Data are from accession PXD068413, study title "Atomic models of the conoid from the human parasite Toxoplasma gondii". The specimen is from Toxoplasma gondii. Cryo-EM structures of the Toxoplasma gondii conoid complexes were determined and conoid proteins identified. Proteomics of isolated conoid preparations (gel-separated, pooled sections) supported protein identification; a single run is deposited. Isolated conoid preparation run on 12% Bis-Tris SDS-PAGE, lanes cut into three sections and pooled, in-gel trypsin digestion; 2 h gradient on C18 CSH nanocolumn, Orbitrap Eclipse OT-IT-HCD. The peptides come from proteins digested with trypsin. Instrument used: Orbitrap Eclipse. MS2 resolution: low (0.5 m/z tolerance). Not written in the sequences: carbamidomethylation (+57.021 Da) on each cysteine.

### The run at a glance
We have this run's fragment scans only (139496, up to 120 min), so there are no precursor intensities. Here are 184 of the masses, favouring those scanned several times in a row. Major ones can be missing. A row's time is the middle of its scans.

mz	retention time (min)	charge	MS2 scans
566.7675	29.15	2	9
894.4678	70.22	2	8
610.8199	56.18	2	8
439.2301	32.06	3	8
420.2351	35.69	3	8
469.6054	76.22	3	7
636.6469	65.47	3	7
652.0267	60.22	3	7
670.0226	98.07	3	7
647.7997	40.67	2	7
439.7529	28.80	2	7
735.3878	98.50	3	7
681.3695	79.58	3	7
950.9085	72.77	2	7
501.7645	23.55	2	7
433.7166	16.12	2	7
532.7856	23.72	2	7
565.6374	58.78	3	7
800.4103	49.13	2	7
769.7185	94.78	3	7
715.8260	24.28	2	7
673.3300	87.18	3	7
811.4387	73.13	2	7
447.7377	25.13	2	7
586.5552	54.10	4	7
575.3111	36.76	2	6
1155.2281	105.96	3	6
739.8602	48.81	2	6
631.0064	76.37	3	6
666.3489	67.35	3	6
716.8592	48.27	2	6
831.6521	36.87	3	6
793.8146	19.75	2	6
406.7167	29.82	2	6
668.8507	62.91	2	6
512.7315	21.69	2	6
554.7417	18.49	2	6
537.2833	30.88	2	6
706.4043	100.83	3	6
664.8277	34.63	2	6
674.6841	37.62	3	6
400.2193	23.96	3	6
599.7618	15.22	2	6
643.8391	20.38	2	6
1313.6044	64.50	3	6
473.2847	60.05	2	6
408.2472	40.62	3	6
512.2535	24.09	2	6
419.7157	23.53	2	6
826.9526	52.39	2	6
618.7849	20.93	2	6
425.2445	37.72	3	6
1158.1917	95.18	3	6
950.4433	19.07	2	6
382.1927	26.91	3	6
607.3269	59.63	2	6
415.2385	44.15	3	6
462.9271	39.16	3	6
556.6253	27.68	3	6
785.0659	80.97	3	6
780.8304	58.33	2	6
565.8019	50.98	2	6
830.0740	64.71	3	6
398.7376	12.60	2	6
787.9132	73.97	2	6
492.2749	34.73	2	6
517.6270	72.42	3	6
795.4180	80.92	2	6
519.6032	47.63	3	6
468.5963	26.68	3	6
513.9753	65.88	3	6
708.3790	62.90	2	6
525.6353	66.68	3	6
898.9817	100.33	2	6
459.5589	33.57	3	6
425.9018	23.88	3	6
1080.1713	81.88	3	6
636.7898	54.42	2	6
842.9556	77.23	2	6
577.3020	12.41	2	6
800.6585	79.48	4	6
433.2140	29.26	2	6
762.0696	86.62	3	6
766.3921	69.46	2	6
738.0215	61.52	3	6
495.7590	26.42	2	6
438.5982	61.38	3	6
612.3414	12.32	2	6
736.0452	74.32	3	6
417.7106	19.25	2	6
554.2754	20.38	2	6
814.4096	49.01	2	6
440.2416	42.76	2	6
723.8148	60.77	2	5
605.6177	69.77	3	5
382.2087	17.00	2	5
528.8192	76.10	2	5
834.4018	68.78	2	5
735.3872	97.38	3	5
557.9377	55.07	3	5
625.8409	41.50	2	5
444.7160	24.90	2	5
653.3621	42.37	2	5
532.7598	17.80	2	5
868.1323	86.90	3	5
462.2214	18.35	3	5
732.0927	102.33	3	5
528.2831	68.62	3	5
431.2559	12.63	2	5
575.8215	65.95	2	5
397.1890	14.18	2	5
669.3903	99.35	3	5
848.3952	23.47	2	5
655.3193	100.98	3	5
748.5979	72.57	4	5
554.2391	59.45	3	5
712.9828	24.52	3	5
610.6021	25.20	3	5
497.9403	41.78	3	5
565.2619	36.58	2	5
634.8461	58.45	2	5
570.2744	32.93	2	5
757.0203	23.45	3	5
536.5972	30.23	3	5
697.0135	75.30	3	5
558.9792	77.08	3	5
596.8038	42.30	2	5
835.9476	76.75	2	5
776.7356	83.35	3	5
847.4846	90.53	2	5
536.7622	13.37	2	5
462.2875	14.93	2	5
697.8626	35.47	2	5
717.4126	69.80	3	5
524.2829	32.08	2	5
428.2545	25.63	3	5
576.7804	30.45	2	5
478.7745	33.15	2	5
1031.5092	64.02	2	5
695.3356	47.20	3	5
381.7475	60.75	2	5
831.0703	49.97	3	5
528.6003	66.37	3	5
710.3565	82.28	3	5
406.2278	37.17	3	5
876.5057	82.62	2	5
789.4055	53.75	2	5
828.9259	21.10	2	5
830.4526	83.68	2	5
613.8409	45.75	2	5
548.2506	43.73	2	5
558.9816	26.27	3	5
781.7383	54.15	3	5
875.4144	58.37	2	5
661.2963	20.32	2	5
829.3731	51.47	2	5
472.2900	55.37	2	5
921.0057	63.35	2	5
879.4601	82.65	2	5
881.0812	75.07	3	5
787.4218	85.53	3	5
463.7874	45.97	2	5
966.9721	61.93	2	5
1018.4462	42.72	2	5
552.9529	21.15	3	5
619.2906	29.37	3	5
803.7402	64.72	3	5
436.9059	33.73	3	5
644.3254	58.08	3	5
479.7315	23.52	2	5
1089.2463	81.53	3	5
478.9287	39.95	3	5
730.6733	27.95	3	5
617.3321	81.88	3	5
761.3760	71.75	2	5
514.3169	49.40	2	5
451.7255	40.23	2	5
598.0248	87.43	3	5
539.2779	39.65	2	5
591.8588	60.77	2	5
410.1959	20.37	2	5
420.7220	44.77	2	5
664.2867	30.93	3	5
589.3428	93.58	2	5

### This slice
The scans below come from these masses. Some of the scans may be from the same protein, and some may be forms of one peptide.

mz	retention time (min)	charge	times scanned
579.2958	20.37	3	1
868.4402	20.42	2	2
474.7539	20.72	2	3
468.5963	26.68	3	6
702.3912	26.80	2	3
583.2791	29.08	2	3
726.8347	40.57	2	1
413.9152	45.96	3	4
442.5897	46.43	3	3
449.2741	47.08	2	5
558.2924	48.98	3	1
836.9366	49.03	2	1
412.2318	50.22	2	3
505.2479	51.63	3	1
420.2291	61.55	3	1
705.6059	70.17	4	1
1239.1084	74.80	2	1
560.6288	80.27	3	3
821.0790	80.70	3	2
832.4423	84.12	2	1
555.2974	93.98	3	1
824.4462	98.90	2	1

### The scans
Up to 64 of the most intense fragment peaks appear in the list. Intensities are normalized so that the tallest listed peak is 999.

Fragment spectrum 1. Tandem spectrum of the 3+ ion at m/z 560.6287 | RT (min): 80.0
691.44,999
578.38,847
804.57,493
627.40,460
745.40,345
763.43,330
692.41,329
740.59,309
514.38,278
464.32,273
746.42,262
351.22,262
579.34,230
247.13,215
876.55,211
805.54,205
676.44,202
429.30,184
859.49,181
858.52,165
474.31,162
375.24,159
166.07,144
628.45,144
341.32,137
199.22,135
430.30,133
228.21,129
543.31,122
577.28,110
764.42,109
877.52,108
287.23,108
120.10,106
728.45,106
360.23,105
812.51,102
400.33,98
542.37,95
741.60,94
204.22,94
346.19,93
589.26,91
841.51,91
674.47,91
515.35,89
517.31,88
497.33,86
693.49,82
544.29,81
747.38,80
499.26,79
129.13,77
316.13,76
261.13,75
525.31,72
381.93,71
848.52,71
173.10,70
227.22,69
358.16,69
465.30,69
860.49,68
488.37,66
Rank 1: VM(ox)LNSDSLLLNLM(ox)GK [confident]
Peak annotations:
691.44 → y6
578.38 → y5
804.57 → y7
745.40 → b7-H2O
763.43 → b7
692.41 → y6 13C
464.32 → y4
351.22 → y3
579.34 → y5 13C
247.13 → b2
876.55 → b8
805.54 → y7 13C
676.44 → b6
858.52 → b8-H2O
474.31 → b4
764.42 → b7 13C
877.52 → b8 13C
360.23 → b3
204.22 → y2
674.47 → y6-NH3
129.13 → y1-H2O
465.30 → y4 13C

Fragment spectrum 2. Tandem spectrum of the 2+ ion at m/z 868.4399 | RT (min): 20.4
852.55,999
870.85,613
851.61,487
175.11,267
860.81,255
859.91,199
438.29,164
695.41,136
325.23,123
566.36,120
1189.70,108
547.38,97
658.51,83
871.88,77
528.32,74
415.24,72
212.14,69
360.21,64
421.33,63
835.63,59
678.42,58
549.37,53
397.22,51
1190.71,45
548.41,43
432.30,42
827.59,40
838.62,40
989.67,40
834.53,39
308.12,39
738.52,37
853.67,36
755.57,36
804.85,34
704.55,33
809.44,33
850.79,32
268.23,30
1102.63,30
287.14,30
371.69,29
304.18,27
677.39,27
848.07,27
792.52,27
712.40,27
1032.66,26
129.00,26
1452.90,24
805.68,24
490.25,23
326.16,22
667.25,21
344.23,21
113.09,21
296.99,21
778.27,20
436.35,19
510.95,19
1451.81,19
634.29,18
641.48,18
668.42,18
Rank 1: KRFDSIGVENTEANR [probable]
Peak annotations:
175.11 → y1
1189.70 → y11
547.38 → b4
415.24 → b3-NH3
360.21 → y3
1190.71 → y11 13C
548.41 → b4 13C
432.30 → b3
989.67 → y9
704.55 → y6
268.23 → b2-NH3
1102.63 → y10
1032.66 → b9
634.29 → b5

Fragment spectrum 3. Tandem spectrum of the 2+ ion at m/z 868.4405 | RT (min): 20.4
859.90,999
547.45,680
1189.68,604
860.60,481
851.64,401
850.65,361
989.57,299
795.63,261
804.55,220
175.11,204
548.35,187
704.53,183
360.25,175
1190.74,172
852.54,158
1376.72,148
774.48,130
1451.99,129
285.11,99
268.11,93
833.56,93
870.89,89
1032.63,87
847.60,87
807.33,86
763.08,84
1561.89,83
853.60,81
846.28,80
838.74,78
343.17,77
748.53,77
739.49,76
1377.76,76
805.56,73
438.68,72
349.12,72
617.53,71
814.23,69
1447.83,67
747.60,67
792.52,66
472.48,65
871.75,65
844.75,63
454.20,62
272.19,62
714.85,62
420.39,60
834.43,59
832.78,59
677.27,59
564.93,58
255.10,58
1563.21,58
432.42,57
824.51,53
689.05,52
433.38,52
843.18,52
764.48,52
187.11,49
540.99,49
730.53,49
The same precursor as scan 2 and at about the same time. The peaks in common include scan 2's b3, b4, b9, y1, y3, y6, y9 and y11.
Rank 1: KRFDSIGVENTEANR [confident]
Peak annotations:
859.90 → prec-H2O^2+
547.45 → b4
1189.68 → y11
989.57 → y9
795.63 → y14-H2O^2+
804.55 → b7
175.11 → y1
548.35 → b4 13C
704.53 → y6
360.25 → y3
1190.74 → y11 13C
1376.72 → b12
1451.99 → y13
285.11 → b2
268.11 → b2-NH3
833.56 → y7
1032.63 → b9
1561.89 → b14
343.17 → y3-NH3
1377.76 → b12 13C
805.56 → b7 13C
617.53 → b5-NH3
1447.83 → b13
747.60 → b6
272.19 → y2-NH3
834.43 → y7 13C
432.42 → b3
730.53 → b6-NH3

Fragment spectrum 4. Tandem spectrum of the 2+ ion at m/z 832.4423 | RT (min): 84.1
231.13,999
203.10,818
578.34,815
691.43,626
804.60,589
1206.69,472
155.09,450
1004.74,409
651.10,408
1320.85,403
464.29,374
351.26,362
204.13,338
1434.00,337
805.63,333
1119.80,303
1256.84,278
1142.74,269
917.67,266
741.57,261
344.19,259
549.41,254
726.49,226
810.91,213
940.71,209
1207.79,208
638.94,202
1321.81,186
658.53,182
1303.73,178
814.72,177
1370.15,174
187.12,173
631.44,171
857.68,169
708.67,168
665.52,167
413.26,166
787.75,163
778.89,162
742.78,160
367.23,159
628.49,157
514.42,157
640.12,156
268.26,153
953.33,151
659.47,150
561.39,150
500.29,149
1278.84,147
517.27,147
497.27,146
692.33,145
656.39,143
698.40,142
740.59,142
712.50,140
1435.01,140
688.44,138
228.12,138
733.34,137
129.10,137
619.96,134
Relative to scan 1, this peptide measures about 15.99 Da lighter. Shared peaks include scan 1's y3, y4, y5, y6 and y7. Shifted by that mass: that scan's b2 to 231.13, b3 to 344.19.
Rank 1: VMLNSDSLLLNLM(ox)GK [confident]
Peak annotations:
231.13 → b2
203.10 → a2
578.34 → y5
691.43 → y6
804.60 → y7
1206.69 → y11
1004.74 → y9
1320.85 → y12
464.29 → y4
351.26 → y3
1434.00 → y13
805.63 → y7 13C
1119.80 → y10
917.67 → y8
344.19 → b3
1207.79 → y11 13C
1321.81 → y12 13C
1303.73 → y12-NH3
187.12 → y2-NH3
561.39 → y5-NH3
517.27 → a5
692.33 → y6 13C
1435.01 → y13 13C
129.10 → y1-H2O

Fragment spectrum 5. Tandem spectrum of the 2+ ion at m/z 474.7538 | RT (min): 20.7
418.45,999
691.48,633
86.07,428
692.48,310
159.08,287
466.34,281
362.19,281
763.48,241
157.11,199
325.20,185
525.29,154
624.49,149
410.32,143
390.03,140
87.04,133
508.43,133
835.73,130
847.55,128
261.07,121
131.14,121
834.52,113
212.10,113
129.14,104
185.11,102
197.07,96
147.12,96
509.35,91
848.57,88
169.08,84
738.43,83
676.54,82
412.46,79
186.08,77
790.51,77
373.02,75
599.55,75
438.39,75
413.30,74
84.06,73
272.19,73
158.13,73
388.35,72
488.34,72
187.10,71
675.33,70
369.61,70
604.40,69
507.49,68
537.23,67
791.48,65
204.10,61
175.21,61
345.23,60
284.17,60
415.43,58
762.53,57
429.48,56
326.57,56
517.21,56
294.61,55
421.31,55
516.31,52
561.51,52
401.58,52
Rank 1: TGVSELTGGK [confident]
Peak annotations:
691.48 → y7
86.07 → immonium L/I
692.48 → y7 13C
159.08 → b2
362.19 → y4
847.55 → y9
261.07 → y3
131.14 → a2
129.14 → y1-H2O
147.12 → y1
848.57 → y9 13C
790.51 → y8
604.40 → y6
204.10 → y2

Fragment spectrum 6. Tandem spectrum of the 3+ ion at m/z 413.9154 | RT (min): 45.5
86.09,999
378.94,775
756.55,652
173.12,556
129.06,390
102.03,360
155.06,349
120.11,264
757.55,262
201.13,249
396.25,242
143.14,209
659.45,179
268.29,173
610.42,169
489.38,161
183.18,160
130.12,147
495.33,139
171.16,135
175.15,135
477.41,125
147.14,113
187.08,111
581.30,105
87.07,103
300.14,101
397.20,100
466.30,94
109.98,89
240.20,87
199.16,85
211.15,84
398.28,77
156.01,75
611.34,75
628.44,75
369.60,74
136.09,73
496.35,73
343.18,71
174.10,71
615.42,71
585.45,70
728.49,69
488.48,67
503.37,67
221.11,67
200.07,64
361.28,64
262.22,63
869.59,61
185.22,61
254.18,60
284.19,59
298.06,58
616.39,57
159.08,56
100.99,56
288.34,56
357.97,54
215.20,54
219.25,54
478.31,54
Rank 1: AEGIIPGIKVDK [confident]
Peak annotations:
86.09 → immonium L/I
378.94 → y7^2+
756.55 → y7
173.12 → a2
129.06 → y1-H2O
757.55 → y7 13C
201.13 → b2
659.45 → y6
489.38 → y4
183.18 → b2-H2O
147.14 → y1
581.30 → b6
466.30 → b5-H2O
240.20 → b3-H2O
361.28 → y3
262.22 → y2
869.59 → y8

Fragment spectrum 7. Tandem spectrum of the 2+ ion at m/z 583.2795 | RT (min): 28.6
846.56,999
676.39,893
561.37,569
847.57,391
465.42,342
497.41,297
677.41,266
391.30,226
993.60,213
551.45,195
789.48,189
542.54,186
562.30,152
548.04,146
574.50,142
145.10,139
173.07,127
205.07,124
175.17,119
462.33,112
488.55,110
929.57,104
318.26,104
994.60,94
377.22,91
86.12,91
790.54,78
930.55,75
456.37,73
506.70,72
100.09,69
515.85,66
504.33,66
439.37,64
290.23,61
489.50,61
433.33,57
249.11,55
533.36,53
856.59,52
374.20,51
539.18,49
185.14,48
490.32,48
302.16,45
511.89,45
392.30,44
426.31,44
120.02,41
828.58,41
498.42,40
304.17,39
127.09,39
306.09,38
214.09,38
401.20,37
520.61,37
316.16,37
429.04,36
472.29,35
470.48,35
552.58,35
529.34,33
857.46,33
Rank 1: ATM(ox)GLDGLSER [confident]
Peak annotations:
846.56 → y8
676.39 → y6
561.37 → y5
847.57 → y8 13C
497.41 → y9^2+
677.41 → y6 13C
391.30 → y3
993.60 → y9
789.48 → y7
562.30 → y5 13C
548.04 → y10^2+
574.50 → prec-H2O^2+
145.10 → a2
173.07 → b2
175.17 → y1
462.33 → a5
994.60 → y9 13C
377.22 → b4
86.12 → immonium L/I
790.54 → y7 13C
504.33 → y4
374.20 → y3-NH3
490.32 → b5
302.16 → b3-H2O
392.30 → y3 13C
828.58 → y8-H2O
304.17 → y2
472.29 → b5-H2O

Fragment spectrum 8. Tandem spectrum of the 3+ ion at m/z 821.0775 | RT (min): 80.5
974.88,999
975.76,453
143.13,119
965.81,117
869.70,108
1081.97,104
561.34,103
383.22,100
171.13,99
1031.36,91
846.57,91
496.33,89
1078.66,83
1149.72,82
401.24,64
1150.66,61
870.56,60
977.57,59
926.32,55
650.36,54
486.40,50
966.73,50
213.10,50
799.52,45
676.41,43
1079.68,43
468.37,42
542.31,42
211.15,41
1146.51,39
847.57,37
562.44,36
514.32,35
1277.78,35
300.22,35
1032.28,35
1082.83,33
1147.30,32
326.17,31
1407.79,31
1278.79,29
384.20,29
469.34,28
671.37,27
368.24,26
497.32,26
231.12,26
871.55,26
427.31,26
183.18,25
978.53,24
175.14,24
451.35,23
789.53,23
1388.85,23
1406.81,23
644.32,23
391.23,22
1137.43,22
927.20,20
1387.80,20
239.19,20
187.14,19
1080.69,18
Compared with scan 7, this peptide measures about 1295.67 Da heavier. Recurring here: that scan's y1, y3, y5, y6, y7 and y8.
Rank 1: GLETLPLTDDEKATMGLDGLSER [confident]
Peak annotations:
974.88 → y18^2+
143.13 → a2
965.81 → y18-H2O^2+
869.70 → y16^2+
1081.97 → y20^2+
561.34 → y5
383.22 → b4-H2O
171.13 → b2
1031.36 → y19^2+
846.57 → y8
496.33 → b5-H2O
1078.66 → y10
1149.72 → y11
401.24 → b4
1150.66 → y11 13C
977.57 → y9
799.52 → b15-H2O^2+
676.41 → y6
847.57 → y8 13C
562.44 → y5 13C
514.32 → b5
1277.78 → y12
300.22 → b3
1278.79 → y12 13C
384.20 → b4-H2O 13C
497.32 → b5-H2O 13C
978.53 → y9 13C
175.14 → y1
789.53 → y7
1406.81 → y13
391.23 → y3

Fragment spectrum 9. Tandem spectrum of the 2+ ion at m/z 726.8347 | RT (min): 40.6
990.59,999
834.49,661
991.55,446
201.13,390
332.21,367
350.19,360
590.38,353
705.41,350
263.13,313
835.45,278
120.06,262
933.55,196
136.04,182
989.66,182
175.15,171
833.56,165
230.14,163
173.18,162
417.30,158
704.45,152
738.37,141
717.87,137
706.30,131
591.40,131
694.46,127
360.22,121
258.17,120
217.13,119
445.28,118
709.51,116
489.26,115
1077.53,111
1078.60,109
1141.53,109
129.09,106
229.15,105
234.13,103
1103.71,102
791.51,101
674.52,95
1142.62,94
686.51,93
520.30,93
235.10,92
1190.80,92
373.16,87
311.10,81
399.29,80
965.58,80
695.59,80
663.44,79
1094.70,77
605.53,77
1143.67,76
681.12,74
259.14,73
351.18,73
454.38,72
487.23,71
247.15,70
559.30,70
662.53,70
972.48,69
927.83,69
Rank 1: FDSIGVEN(deam)TEANR [probable]
Peak annotations:
990.59 → y9
834.49 → y7
991.55 → y9 13C
332.21 → b3-H2O
350.19 → b3
590.38 → y5
705.41 → y6
263.13 → b2
835.45 → y7 13C
933.55 → y8
175.15 → y1
717.87 → prec-H2O^2+
706.30 → y6 13C
591.40 → y5 13C
360.22 → y3
445.28 → b4-H2O
489.26 → y4
1103.71 → y10
520.30 → b5
351.18 → b3 13C
972.48 → y9-H2O

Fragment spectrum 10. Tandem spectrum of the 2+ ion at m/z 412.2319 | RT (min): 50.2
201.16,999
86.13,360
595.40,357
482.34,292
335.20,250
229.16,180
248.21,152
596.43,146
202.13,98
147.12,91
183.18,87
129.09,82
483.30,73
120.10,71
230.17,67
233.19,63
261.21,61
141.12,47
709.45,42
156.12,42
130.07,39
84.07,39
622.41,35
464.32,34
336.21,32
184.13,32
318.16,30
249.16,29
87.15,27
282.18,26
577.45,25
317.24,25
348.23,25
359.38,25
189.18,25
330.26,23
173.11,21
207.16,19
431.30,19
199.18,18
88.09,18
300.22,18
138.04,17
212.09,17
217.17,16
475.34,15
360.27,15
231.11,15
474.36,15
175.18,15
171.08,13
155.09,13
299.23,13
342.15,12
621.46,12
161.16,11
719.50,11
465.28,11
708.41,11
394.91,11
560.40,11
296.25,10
Rank 1: DLLFSTK [probable]
Peak annotations:
201.16 → a2
86.13 → immonium L/I
595.40 → y5
482.34 → y4
335.20 → y3
229.16 → b2
248.21 → y2
596.43 → y5 13C
147.12 → y1
129.09 → y1-H2O
483.30 → y4 13C
120.10 → immonium F
464.32 → y4-H2O
318.16 → y3-NH3
577.45 → y5-H2O
317.24 → y3-H2O

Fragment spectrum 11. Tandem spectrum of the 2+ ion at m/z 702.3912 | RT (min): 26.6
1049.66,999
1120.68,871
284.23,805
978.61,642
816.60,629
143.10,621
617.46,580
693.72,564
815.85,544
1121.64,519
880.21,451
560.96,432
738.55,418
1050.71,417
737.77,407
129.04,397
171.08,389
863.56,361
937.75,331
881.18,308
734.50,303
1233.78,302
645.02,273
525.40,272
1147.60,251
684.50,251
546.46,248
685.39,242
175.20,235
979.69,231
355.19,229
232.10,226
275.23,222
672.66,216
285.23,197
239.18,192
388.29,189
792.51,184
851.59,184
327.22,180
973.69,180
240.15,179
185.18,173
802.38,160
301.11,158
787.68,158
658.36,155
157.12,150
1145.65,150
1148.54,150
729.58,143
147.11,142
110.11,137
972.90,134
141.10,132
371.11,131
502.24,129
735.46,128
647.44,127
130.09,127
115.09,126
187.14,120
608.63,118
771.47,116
Rank 1: GILAADESTGTIKK [confident]
Peak annotations:
1049.66 → y10
1120.68 → y11
284.23 → b3
978.61 → y9
143.10 → a2
617.46 → y12^2+
693.72 → prec-H2O^2+
1121.64 → y11 13C
560.96 → y11^2+
1050.71 → y10 13C
171.08 → b2
863.56 → y8
734.50 → y7
1233.78 → y12
525.40 → y10^2+
546.46 → y5
979.69 → y9 13C
355.19 → b4
275.23 → y2
388.29 → y3
327.22 → a4
147.11 → y1
735.46 → y7 13C
647.44 → y6

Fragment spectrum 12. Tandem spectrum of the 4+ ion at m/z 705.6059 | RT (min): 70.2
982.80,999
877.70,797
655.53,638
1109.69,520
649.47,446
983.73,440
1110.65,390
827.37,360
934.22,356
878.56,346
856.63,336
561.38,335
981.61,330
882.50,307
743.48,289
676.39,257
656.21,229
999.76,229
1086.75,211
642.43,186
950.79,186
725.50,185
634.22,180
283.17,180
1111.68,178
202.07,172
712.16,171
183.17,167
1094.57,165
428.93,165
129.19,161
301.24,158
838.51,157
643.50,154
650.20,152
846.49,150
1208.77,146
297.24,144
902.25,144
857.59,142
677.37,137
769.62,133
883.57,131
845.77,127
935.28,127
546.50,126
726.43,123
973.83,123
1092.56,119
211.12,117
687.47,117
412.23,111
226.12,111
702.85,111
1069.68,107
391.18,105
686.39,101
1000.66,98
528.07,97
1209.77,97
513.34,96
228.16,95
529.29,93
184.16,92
Relative to scan 7, the neutral mass is about 1653.85 Da heavier. Recurring here: scan 7's y3, y5, y6 and y8.
Rank 1: VDKGLETLPLTDDEKATM(ox)GLDGLSER [confident]
Peak annotations:
982.80 → y18^2+
877.70 → y16^2+
655.53 → y18^3+
827.37 → y15^2+
934.22 → y17^2+
856.63 → b8
561.38 → y5
882.50 → b25^3+
743.48 → b7
676.39 → y6
642.43 → b6
725.50 → b7-H2O
712.16 → y13^2+
1094.57 → y10
428.93 → b8^2+
838.51 → b8-H2O
846.49 → y8
857.59 → b8 13C
677.37 → y6 13C
769.62 → y14^2+
391.18 → y3
513.34 → b5

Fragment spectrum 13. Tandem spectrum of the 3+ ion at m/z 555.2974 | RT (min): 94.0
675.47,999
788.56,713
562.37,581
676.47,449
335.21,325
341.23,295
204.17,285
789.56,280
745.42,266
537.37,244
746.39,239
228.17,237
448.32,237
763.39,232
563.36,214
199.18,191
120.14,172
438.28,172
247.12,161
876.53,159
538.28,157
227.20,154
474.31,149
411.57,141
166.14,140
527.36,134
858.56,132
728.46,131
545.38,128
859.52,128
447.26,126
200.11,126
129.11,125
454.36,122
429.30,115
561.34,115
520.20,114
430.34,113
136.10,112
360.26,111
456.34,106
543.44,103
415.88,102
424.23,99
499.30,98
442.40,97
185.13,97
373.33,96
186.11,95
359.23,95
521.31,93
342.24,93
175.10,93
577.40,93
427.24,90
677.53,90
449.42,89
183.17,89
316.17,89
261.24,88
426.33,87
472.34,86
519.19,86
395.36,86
Compared with scan 1, this peptide measures about 15.99 Da lighter. Recurring here: scan 1's b2, b3, b4, b7, b8 and y2. Moved by the same mass: scan 1's y3 to 335.21, y4 to 448.32, y5 to 562.37, y6 to 675.47, y7 to 788.56.
Rank 1: VM(ox)LNSDSLLLNLMGK [confident]
Peak annotations:
675.47 → y6
788.56 → y7
562.37 → y5
676.47 → y6 13C
335.21 → y3
204.17 → y2
789.56 → y7 13C
745.42 → b7-H2O
448.32 → y4
763.39 → b7
563.36 → y5 13C
247.12 → b2
876.53 → b8
474.31 → b4
545.38 → y5-NH3
561.34 → b5
360.26 → b3
456.34 → b4-H2O
449.42 → y4 13C

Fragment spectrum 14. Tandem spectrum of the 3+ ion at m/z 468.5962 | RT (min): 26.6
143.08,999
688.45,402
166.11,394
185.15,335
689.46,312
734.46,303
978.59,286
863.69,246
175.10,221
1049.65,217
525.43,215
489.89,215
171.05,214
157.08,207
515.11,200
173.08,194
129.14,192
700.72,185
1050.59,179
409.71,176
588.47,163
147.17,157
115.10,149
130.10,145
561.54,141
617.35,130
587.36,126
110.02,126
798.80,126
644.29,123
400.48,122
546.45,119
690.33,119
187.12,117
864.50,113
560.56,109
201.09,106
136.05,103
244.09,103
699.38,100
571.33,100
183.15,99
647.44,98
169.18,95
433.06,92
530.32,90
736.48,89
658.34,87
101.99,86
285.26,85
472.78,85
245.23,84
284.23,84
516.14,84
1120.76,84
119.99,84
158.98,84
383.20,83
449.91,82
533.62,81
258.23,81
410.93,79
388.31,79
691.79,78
Same neutral mass as scan 11, at another charge and at about the same time. Recurring here: that scan's y6, y7, y8, y9, y10, y10^2+, y11 and y12^2+.
Rank 1: GILAADESTGTIKK [confident]
Peak annotations:
143.08 → a2
734.46 → y7
978.59 → y9
863.69 → y8
1049.65 → y10
525.43 → y10^2+
489.89 → y9^2+
129.14 → y1-H2O
1050.59 → y10 13C
147.17 → y1
617.35 → y12^2+
546.45 → y5
864.50 → y8 13C
647.44 → y6
284.23 → b3
1120.76 → y11
258.23 → y2-NH3
388.31 → y3

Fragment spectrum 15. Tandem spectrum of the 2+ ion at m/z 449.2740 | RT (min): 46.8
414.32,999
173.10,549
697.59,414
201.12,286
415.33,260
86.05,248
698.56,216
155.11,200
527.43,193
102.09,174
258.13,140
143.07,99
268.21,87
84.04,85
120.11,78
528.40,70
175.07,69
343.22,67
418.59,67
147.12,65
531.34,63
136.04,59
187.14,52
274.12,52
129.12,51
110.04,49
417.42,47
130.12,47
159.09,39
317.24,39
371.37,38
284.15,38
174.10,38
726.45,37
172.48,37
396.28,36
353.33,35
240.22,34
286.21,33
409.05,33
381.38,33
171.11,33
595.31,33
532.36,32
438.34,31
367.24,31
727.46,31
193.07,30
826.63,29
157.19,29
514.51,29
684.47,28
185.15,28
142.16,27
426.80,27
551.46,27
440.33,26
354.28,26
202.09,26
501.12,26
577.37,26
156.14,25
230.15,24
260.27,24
Relative to scan 6, the neutral mass is about 342.19 Da lighter. Recurring here: scan 6's b2 and y1. Moved by the same mass: scan 6's y6 to 317.24 (y3 here), y7 to 414.32 (y4 here), y8 to 527.43 (y5 here).
Rank 1: AEGIIPGIK [confident]
Peak annotations:
414.32 → y4
173.10 → a2
697.59 → y7
201.12 → b2
415.33 → y4 13C
86.05 → immonium L/I
698.56 → y7 13C
527.43 → y5
258.13 → b3
528.40 → y5 13C
343.22 → a4
147.12 → y1
129.12 → y1-H2O
317.24 → y3
371.37 → b4
396.28 → y4-H2O
240.22 → b3-H2O
826.63 → y8
230.15 → a3
260.27 → y2

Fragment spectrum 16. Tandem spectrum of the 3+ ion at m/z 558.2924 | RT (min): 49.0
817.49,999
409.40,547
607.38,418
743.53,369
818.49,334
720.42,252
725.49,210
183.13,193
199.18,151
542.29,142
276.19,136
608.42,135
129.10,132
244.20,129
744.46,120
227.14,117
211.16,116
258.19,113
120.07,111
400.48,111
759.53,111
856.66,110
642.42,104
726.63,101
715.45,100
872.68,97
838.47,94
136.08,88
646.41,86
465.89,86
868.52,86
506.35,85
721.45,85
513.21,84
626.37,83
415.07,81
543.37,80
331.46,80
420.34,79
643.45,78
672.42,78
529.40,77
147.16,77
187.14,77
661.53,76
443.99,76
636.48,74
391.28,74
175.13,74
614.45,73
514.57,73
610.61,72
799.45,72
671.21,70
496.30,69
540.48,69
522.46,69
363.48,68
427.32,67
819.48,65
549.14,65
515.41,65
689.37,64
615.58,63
Relative to scan 12, the neutral mass is about 1146.54 Da lighter. Recurring here: scan 12's b6, b7 and b8. Moved by the same mass, divided by the ion's charge: scan 12's y18^2+ to 409.40 (y7^2+ here).
Rank 1: VDKGLETLPLTDDEK [confident]
Peak annotations:
817.49 → y7
409.40 → y7^2+
607.38 → y5
743.53 → b7
818.49 → y7 13C
720.42 → y6
725.49 → b7-H2O
276.19 → y2
608.42 → y5 13C
744.46 → b7 13C
400.48 → y7-H2O^2+ or b4
856.66 → b8
642.42 → b6
726.63 → b7-H2O 13C
465.89 → y8^2+
506.35 → y4
721.45 → y6 13C
147.16 → y1
391.28 → y3
614.45 → a6
799.45 → y7-H2O
496.30 → b5-NH3

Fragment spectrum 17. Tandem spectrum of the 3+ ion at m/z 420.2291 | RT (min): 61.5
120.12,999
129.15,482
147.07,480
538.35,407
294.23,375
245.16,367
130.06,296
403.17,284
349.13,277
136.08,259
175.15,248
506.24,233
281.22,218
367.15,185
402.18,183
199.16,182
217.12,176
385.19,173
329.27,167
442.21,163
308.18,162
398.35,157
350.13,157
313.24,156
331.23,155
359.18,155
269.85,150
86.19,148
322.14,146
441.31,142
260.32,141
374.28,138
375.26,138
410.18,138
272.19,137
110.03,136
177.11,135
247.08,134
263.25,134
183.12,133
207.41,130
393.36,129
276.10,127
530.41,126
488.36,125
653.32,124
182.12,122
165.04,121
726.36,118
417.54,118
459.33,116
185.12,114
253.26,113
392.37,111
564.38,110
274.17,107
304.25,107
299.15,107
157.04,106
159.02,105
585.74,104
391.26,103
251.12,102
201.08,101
Rank 1: SPSGVPM(ox)VDLLK [confident]
Peak annotations:
129.15 → y1-H2O
147.07 → y1
294.23 → y5^2+
245.16 → y4^2+
329.27 → b4
86.19 → immonium L/I
260.32 → y2
410.18 → b5-H2O
272.19 → b3
263.25 → b6^2+
488.36 → y4
185.12 → b2
157.04 → a2

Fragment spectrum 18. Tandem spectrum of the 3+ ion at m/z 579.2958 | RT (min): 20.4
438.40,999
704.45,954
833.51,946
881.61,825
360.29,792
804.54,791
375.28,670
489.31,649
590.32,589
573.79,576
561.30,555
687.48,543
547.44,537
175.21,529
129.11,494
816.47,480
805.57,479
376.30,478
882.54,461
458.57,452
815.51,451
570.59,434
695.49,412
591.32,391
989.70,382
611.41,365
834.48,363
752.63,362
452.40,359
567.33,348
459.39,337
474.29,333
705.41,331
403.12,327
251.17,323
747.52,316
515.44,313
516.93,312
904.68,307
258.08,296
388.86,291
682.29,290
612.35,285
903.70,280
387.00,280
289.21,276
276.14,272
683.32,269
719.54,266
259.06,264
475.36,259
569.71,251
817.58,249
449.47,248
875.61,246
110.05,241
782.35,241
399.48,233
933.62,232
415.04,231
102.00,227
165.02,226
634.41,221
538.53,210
Same neutral mass as scan 2, at another charge and at about the same time. The peaks in common include that scan's b4, b5, y1, y3, y6 and y9.
Rank 1: KRFDSIGVENTEANR [confident]
Peak annotations:
704.45 → y6
833.51 → y7
360.29 → y3
804.54 → b7 or y14^2+
489.31 → y4
590.32 → y5
547.44 → b4
175.21 → y1
989.70 → y9
834.48 → y7 13C
452.40 → b8^2+
705.41 → y6 13C
403.12 → b7^2+
747.52 → b6
516.93 → b9^2+
903.70 → b8
289.21 → y2
719.54 → a6
634.41 → b5

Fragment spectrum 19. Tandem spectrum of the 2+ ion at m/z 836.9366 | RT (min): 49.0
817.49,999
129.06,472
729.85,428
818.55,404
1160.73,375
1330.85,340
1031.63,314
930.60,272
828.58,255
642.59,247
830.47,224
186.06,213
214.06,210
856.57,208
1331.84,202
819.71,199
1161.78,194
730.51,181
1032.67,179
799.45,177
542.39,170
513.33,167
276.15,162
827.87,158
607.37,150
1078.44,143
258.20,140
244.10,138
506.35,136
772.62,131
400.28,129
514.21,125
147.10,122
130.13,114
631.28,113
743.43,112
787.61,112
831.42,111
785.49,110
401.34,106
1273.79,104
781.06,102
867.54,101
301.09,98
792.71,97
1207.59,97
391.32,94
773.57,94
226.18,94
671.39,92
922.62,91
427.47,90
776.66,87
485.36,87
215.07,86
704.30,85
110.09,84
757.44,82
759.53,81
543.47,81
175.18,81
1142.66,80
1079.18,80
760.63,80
The same neutral mass as scan 16, in a different charge state and at about the same time. The peaks in common include scan 16's b7, b8, y1, y2, y3, y4, y5 and y7.
Rank 1: VDKGLETLPLTDDEK [confident]
Peak annotations:
817.49 → y7
129.06 → y1-H2O
729.85 → y13^2+
818.55 → y7 13C
1160.73 → y10
1330.85 → y12
1031.63 → y9
930.60 → y8
642.59 → b6
856.57 → b8
1331.84 → y12 13C
1161.78 → y10 13C
1032.67 → y9 13C
799.45 → y7-H2O
513.33 → b5
276.15 → y2
607.37 → y5
258.20 → y2-H2O
506.35 → y4
400.28 → b4
147.10 → y1
743.43 → b7
787.61 → y14^2+
1273.79 → y11
391.32 → y3
485.36 → a5
1142.66 → y10-H2O

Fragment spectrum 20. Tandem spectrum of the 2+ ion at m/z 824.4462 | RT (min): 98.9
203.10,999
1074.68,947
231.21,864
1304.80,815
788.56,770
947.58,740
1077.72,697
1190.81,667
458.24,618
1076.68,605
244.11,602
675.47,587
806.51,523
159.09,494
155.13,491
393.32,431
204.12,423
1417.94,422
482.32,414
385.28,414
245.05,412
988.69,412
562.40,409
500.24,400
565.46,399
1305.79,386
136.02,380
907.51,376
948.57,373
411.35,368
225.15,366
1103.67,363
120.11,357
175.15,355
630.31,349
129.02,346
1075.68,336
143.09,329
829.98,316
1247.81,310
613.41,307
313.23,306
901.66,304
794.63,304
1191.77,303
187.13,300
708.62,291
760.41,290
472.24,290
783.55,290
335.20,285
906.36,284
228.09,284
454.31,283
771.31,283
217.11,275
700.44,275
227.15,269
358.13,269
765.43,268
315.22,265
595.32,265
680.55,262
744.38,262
Compared with scan 4, this peptide measures about 15.99 Da lighter. Recurring here: scan 4's b2. Moved by the same mass: scan 4's y3 to 335.20, y5 to 562.40, y6 to 675.47, y7 to 788.56, y8 to 901.66.
Rank 1: VMLNSDSLLLNLMGK [confident]
Peak annotations:
203.10 → a2
231.21 → b2
1304.80 → y12
788.56 → y7
1190.81 → y11
458.24 → b4
675.47 → y6
1417.94 → y13
988.69 → y9
562.40 → y5
1305.79 → y12 13C
1103.67 → y10
901.66 → y8
1191.77 → y11 13C
335.20 → y3
700.44 → y13-H2O^2+

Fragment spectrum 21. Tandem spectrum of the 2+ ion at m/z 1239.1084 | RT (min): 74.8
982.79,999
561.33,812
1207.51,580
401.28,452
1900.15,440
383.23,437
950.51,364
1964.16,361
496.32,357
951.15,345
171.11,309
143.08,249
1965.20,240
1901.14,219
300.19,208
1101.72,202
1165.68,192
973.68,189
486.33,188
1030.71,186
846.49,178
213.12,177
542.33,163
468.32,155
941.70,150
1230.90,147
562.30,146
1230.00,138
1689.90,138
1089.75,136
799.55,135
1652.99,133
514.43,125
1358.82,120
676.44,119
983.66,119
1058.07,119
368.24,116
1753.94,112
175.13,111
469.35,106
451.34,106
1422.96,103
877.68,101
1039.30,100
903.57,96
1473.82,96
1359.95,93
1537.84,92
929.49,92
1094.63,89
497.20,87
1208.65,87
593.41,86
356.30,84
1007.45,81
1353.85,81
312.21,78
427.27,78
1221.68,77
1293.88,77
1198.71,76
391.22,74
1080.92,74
Relative to scan 8, the neutral mass is about 15.99 Da heavier. Recurring here: that scan's b3, b4, b5, y1, y3, y5, y6 and y8. Moved by the same mass, divided by the ion's charge: that scan's y10 to 1094.63, y11 to 1165.68, y12 to 1293.88, y16^2+ to 877.68, y18^2+ to 982.79.
Rank 1: GLETLPLTDDEKATM(ox)GLDGLSER [confident]
Peak annotations:
982.79 → y18^2+
561.33 → y5
401.28 → b4
383.23 → b4-H2O
1964.16 → y18
496.32 → b5-H2O
171.11 → b2
143.08 → a2
1965.20 → y18 13C
300.19 → b3
1165.68 → y11
973.68 → y18-H2O^2+
486.33 → a5 or y4-H2O
846.49 → y8
562.30 → y5 13C
1230.00 → prec-H2O^2+
1089.75 → y20^2+
1652.99 → y15
514.43 → b5
676.44 → y6
1753.94 → y16
175.13 → y1
877.68 → y16^2+
1039.30 → y19^2+
1537.84 → y14
1094.63 → y10
497.20 → b5-H2O 13C
593.41 → b6-H2O
1293.88 → y12
391.22 → y3

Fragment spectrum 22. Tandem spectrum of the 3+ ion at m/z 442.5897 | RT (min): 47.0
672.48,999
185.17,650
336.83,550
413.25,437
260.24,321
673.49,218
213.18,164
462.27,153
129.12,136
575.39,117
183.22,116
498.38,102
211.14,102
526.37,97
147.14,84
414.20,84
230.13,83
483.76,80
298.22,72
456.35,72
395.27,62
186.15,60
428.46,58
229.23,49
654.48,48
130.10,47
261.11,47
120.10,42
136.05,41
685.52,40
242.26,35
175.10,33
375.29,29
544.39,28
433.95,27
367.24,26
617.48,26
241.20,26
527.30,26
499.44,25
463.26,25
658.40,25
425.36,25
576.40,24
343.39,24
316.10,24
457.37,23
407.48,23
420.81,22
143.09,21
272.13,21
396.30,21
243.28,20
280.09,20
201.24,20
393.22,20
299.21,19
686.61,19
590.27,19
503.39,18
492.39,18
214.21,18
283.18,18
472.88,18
Rank 1: no peptide assigned

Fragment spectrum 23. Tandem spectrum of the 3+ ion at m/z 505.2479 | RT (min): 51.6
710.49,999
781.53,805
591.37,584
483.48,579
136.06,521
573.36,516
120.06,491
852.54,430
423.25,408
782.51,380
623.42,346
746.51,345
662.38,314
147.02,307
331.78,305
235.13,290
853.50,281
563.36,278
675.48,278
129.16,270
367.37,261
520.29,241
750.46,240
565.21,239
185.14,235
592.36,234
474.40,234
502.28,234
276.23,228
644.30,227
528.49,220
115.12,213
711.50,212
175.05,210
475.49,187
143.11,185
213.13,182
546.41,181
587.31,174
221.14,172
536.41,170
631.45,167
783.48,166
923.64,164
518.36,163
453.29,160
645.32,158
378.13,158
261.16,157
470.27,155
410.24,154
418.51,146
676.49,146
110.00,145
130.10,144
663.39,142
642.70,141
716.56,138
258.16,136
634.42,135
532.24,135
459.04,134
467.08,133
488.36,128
Rank 1: YGGGAGGAAAASSLFEK [confident]
Peak annotations:
710.49 → y6
781.53 → y7
591.37 → b8
136.06 → immonium Y
573.36 → b8-H2O
120.06 → immonium F
852.54 → y8
423.25 → y3
782.51 → y7 13C
623.42 → y5
662.38 → b9
147.02 → y1
331.78 → b9^2+
853.50 → y8 13C
129.16 → y1-H2O
367.37 → b10^2+
520.29 → b7
592.36 → b8 13C
502.28 → b7-H2O
276.23 → y2
711.50 → y6 13C
221.14 → b2
536.41 → y4
923.64 → y9
518.36 → y4-H2O
663.39 → b9 13C

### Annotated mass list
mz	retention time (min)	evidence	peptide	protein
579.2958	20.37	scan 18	KRFDSIGVENTEANR	ald-1
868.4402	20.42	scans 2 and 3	KRFDSIGVENTEANR	ald-1
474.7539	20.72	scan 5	TGVSELTGGK	Prohibitin (A0A125YWW4)
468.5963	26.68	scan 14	GILAADESTGTIKK	ald-1
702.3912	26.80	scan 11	GILAADESTGTIKK	ald-1
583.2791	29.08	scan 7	ATM(ox)GLDGLSER	ald-1
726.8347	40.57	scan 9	FDSIGVEN(deam)TEANR	ald-1
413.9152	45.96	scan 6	AEGIIPGIKVDK	ald-1
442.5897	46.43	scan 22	no label	-
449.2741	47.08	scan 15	AEGIIPGIK	ald-1
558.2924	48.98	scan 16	VDKGLETLPLTDDEK	ald-1
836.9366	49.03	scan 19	VDKGLETLPLTDDEK	ald-1
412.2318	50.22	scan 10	DLLFSTK	ald-1
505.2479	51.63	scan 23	YGGGAGGAAAASSLFEK	a variant or close relative of ald-1
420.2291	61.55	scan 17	SPSGVPM(ox)VDLLK	ald-1
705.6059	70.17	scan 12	VDKGLETLPLTDDEKATM(ox)GLDGLSER	ald-1
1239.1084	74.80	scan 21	GLETLPLTDDEKATM(ox)GLDGLSER	ald-1
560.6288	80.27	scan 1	VM(ox)LNSDSLLLNLM(ox)GK	Prohibitin (A0A125YWW4)
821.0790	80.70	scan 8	GLETLPLTDDEKATMGLDGLSER	ald-1
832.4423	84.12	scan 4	VMLNSDSLLLNLM(ox)GK	Prohibitin (A0A125YWW4)
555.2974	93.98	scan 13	VM(ox)LNSDSLLLNLMGK	Prohibitin (A0A125YWW4)
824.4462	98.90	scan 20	VMLNSDSLLLNLMGK	Prohibitin (A0A125YWW4)

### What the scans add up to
- Scans 1, 4, 5, 13 and 20: 2 peptides of Prohibitin (TGME49_233100, A0A125YWW4). These scans cover residues 263-277 and 281-290 of its 290 residues.
- Scans 2, 3, 6, 7, 8, 9, 10, 11, 12, 14, 15, 16, 17, 18, 19, 21 and 23: 12 peptides of Fructose-bisphosphate aldolase 1 (ald-1, Q8I8I2) or of its close relatives.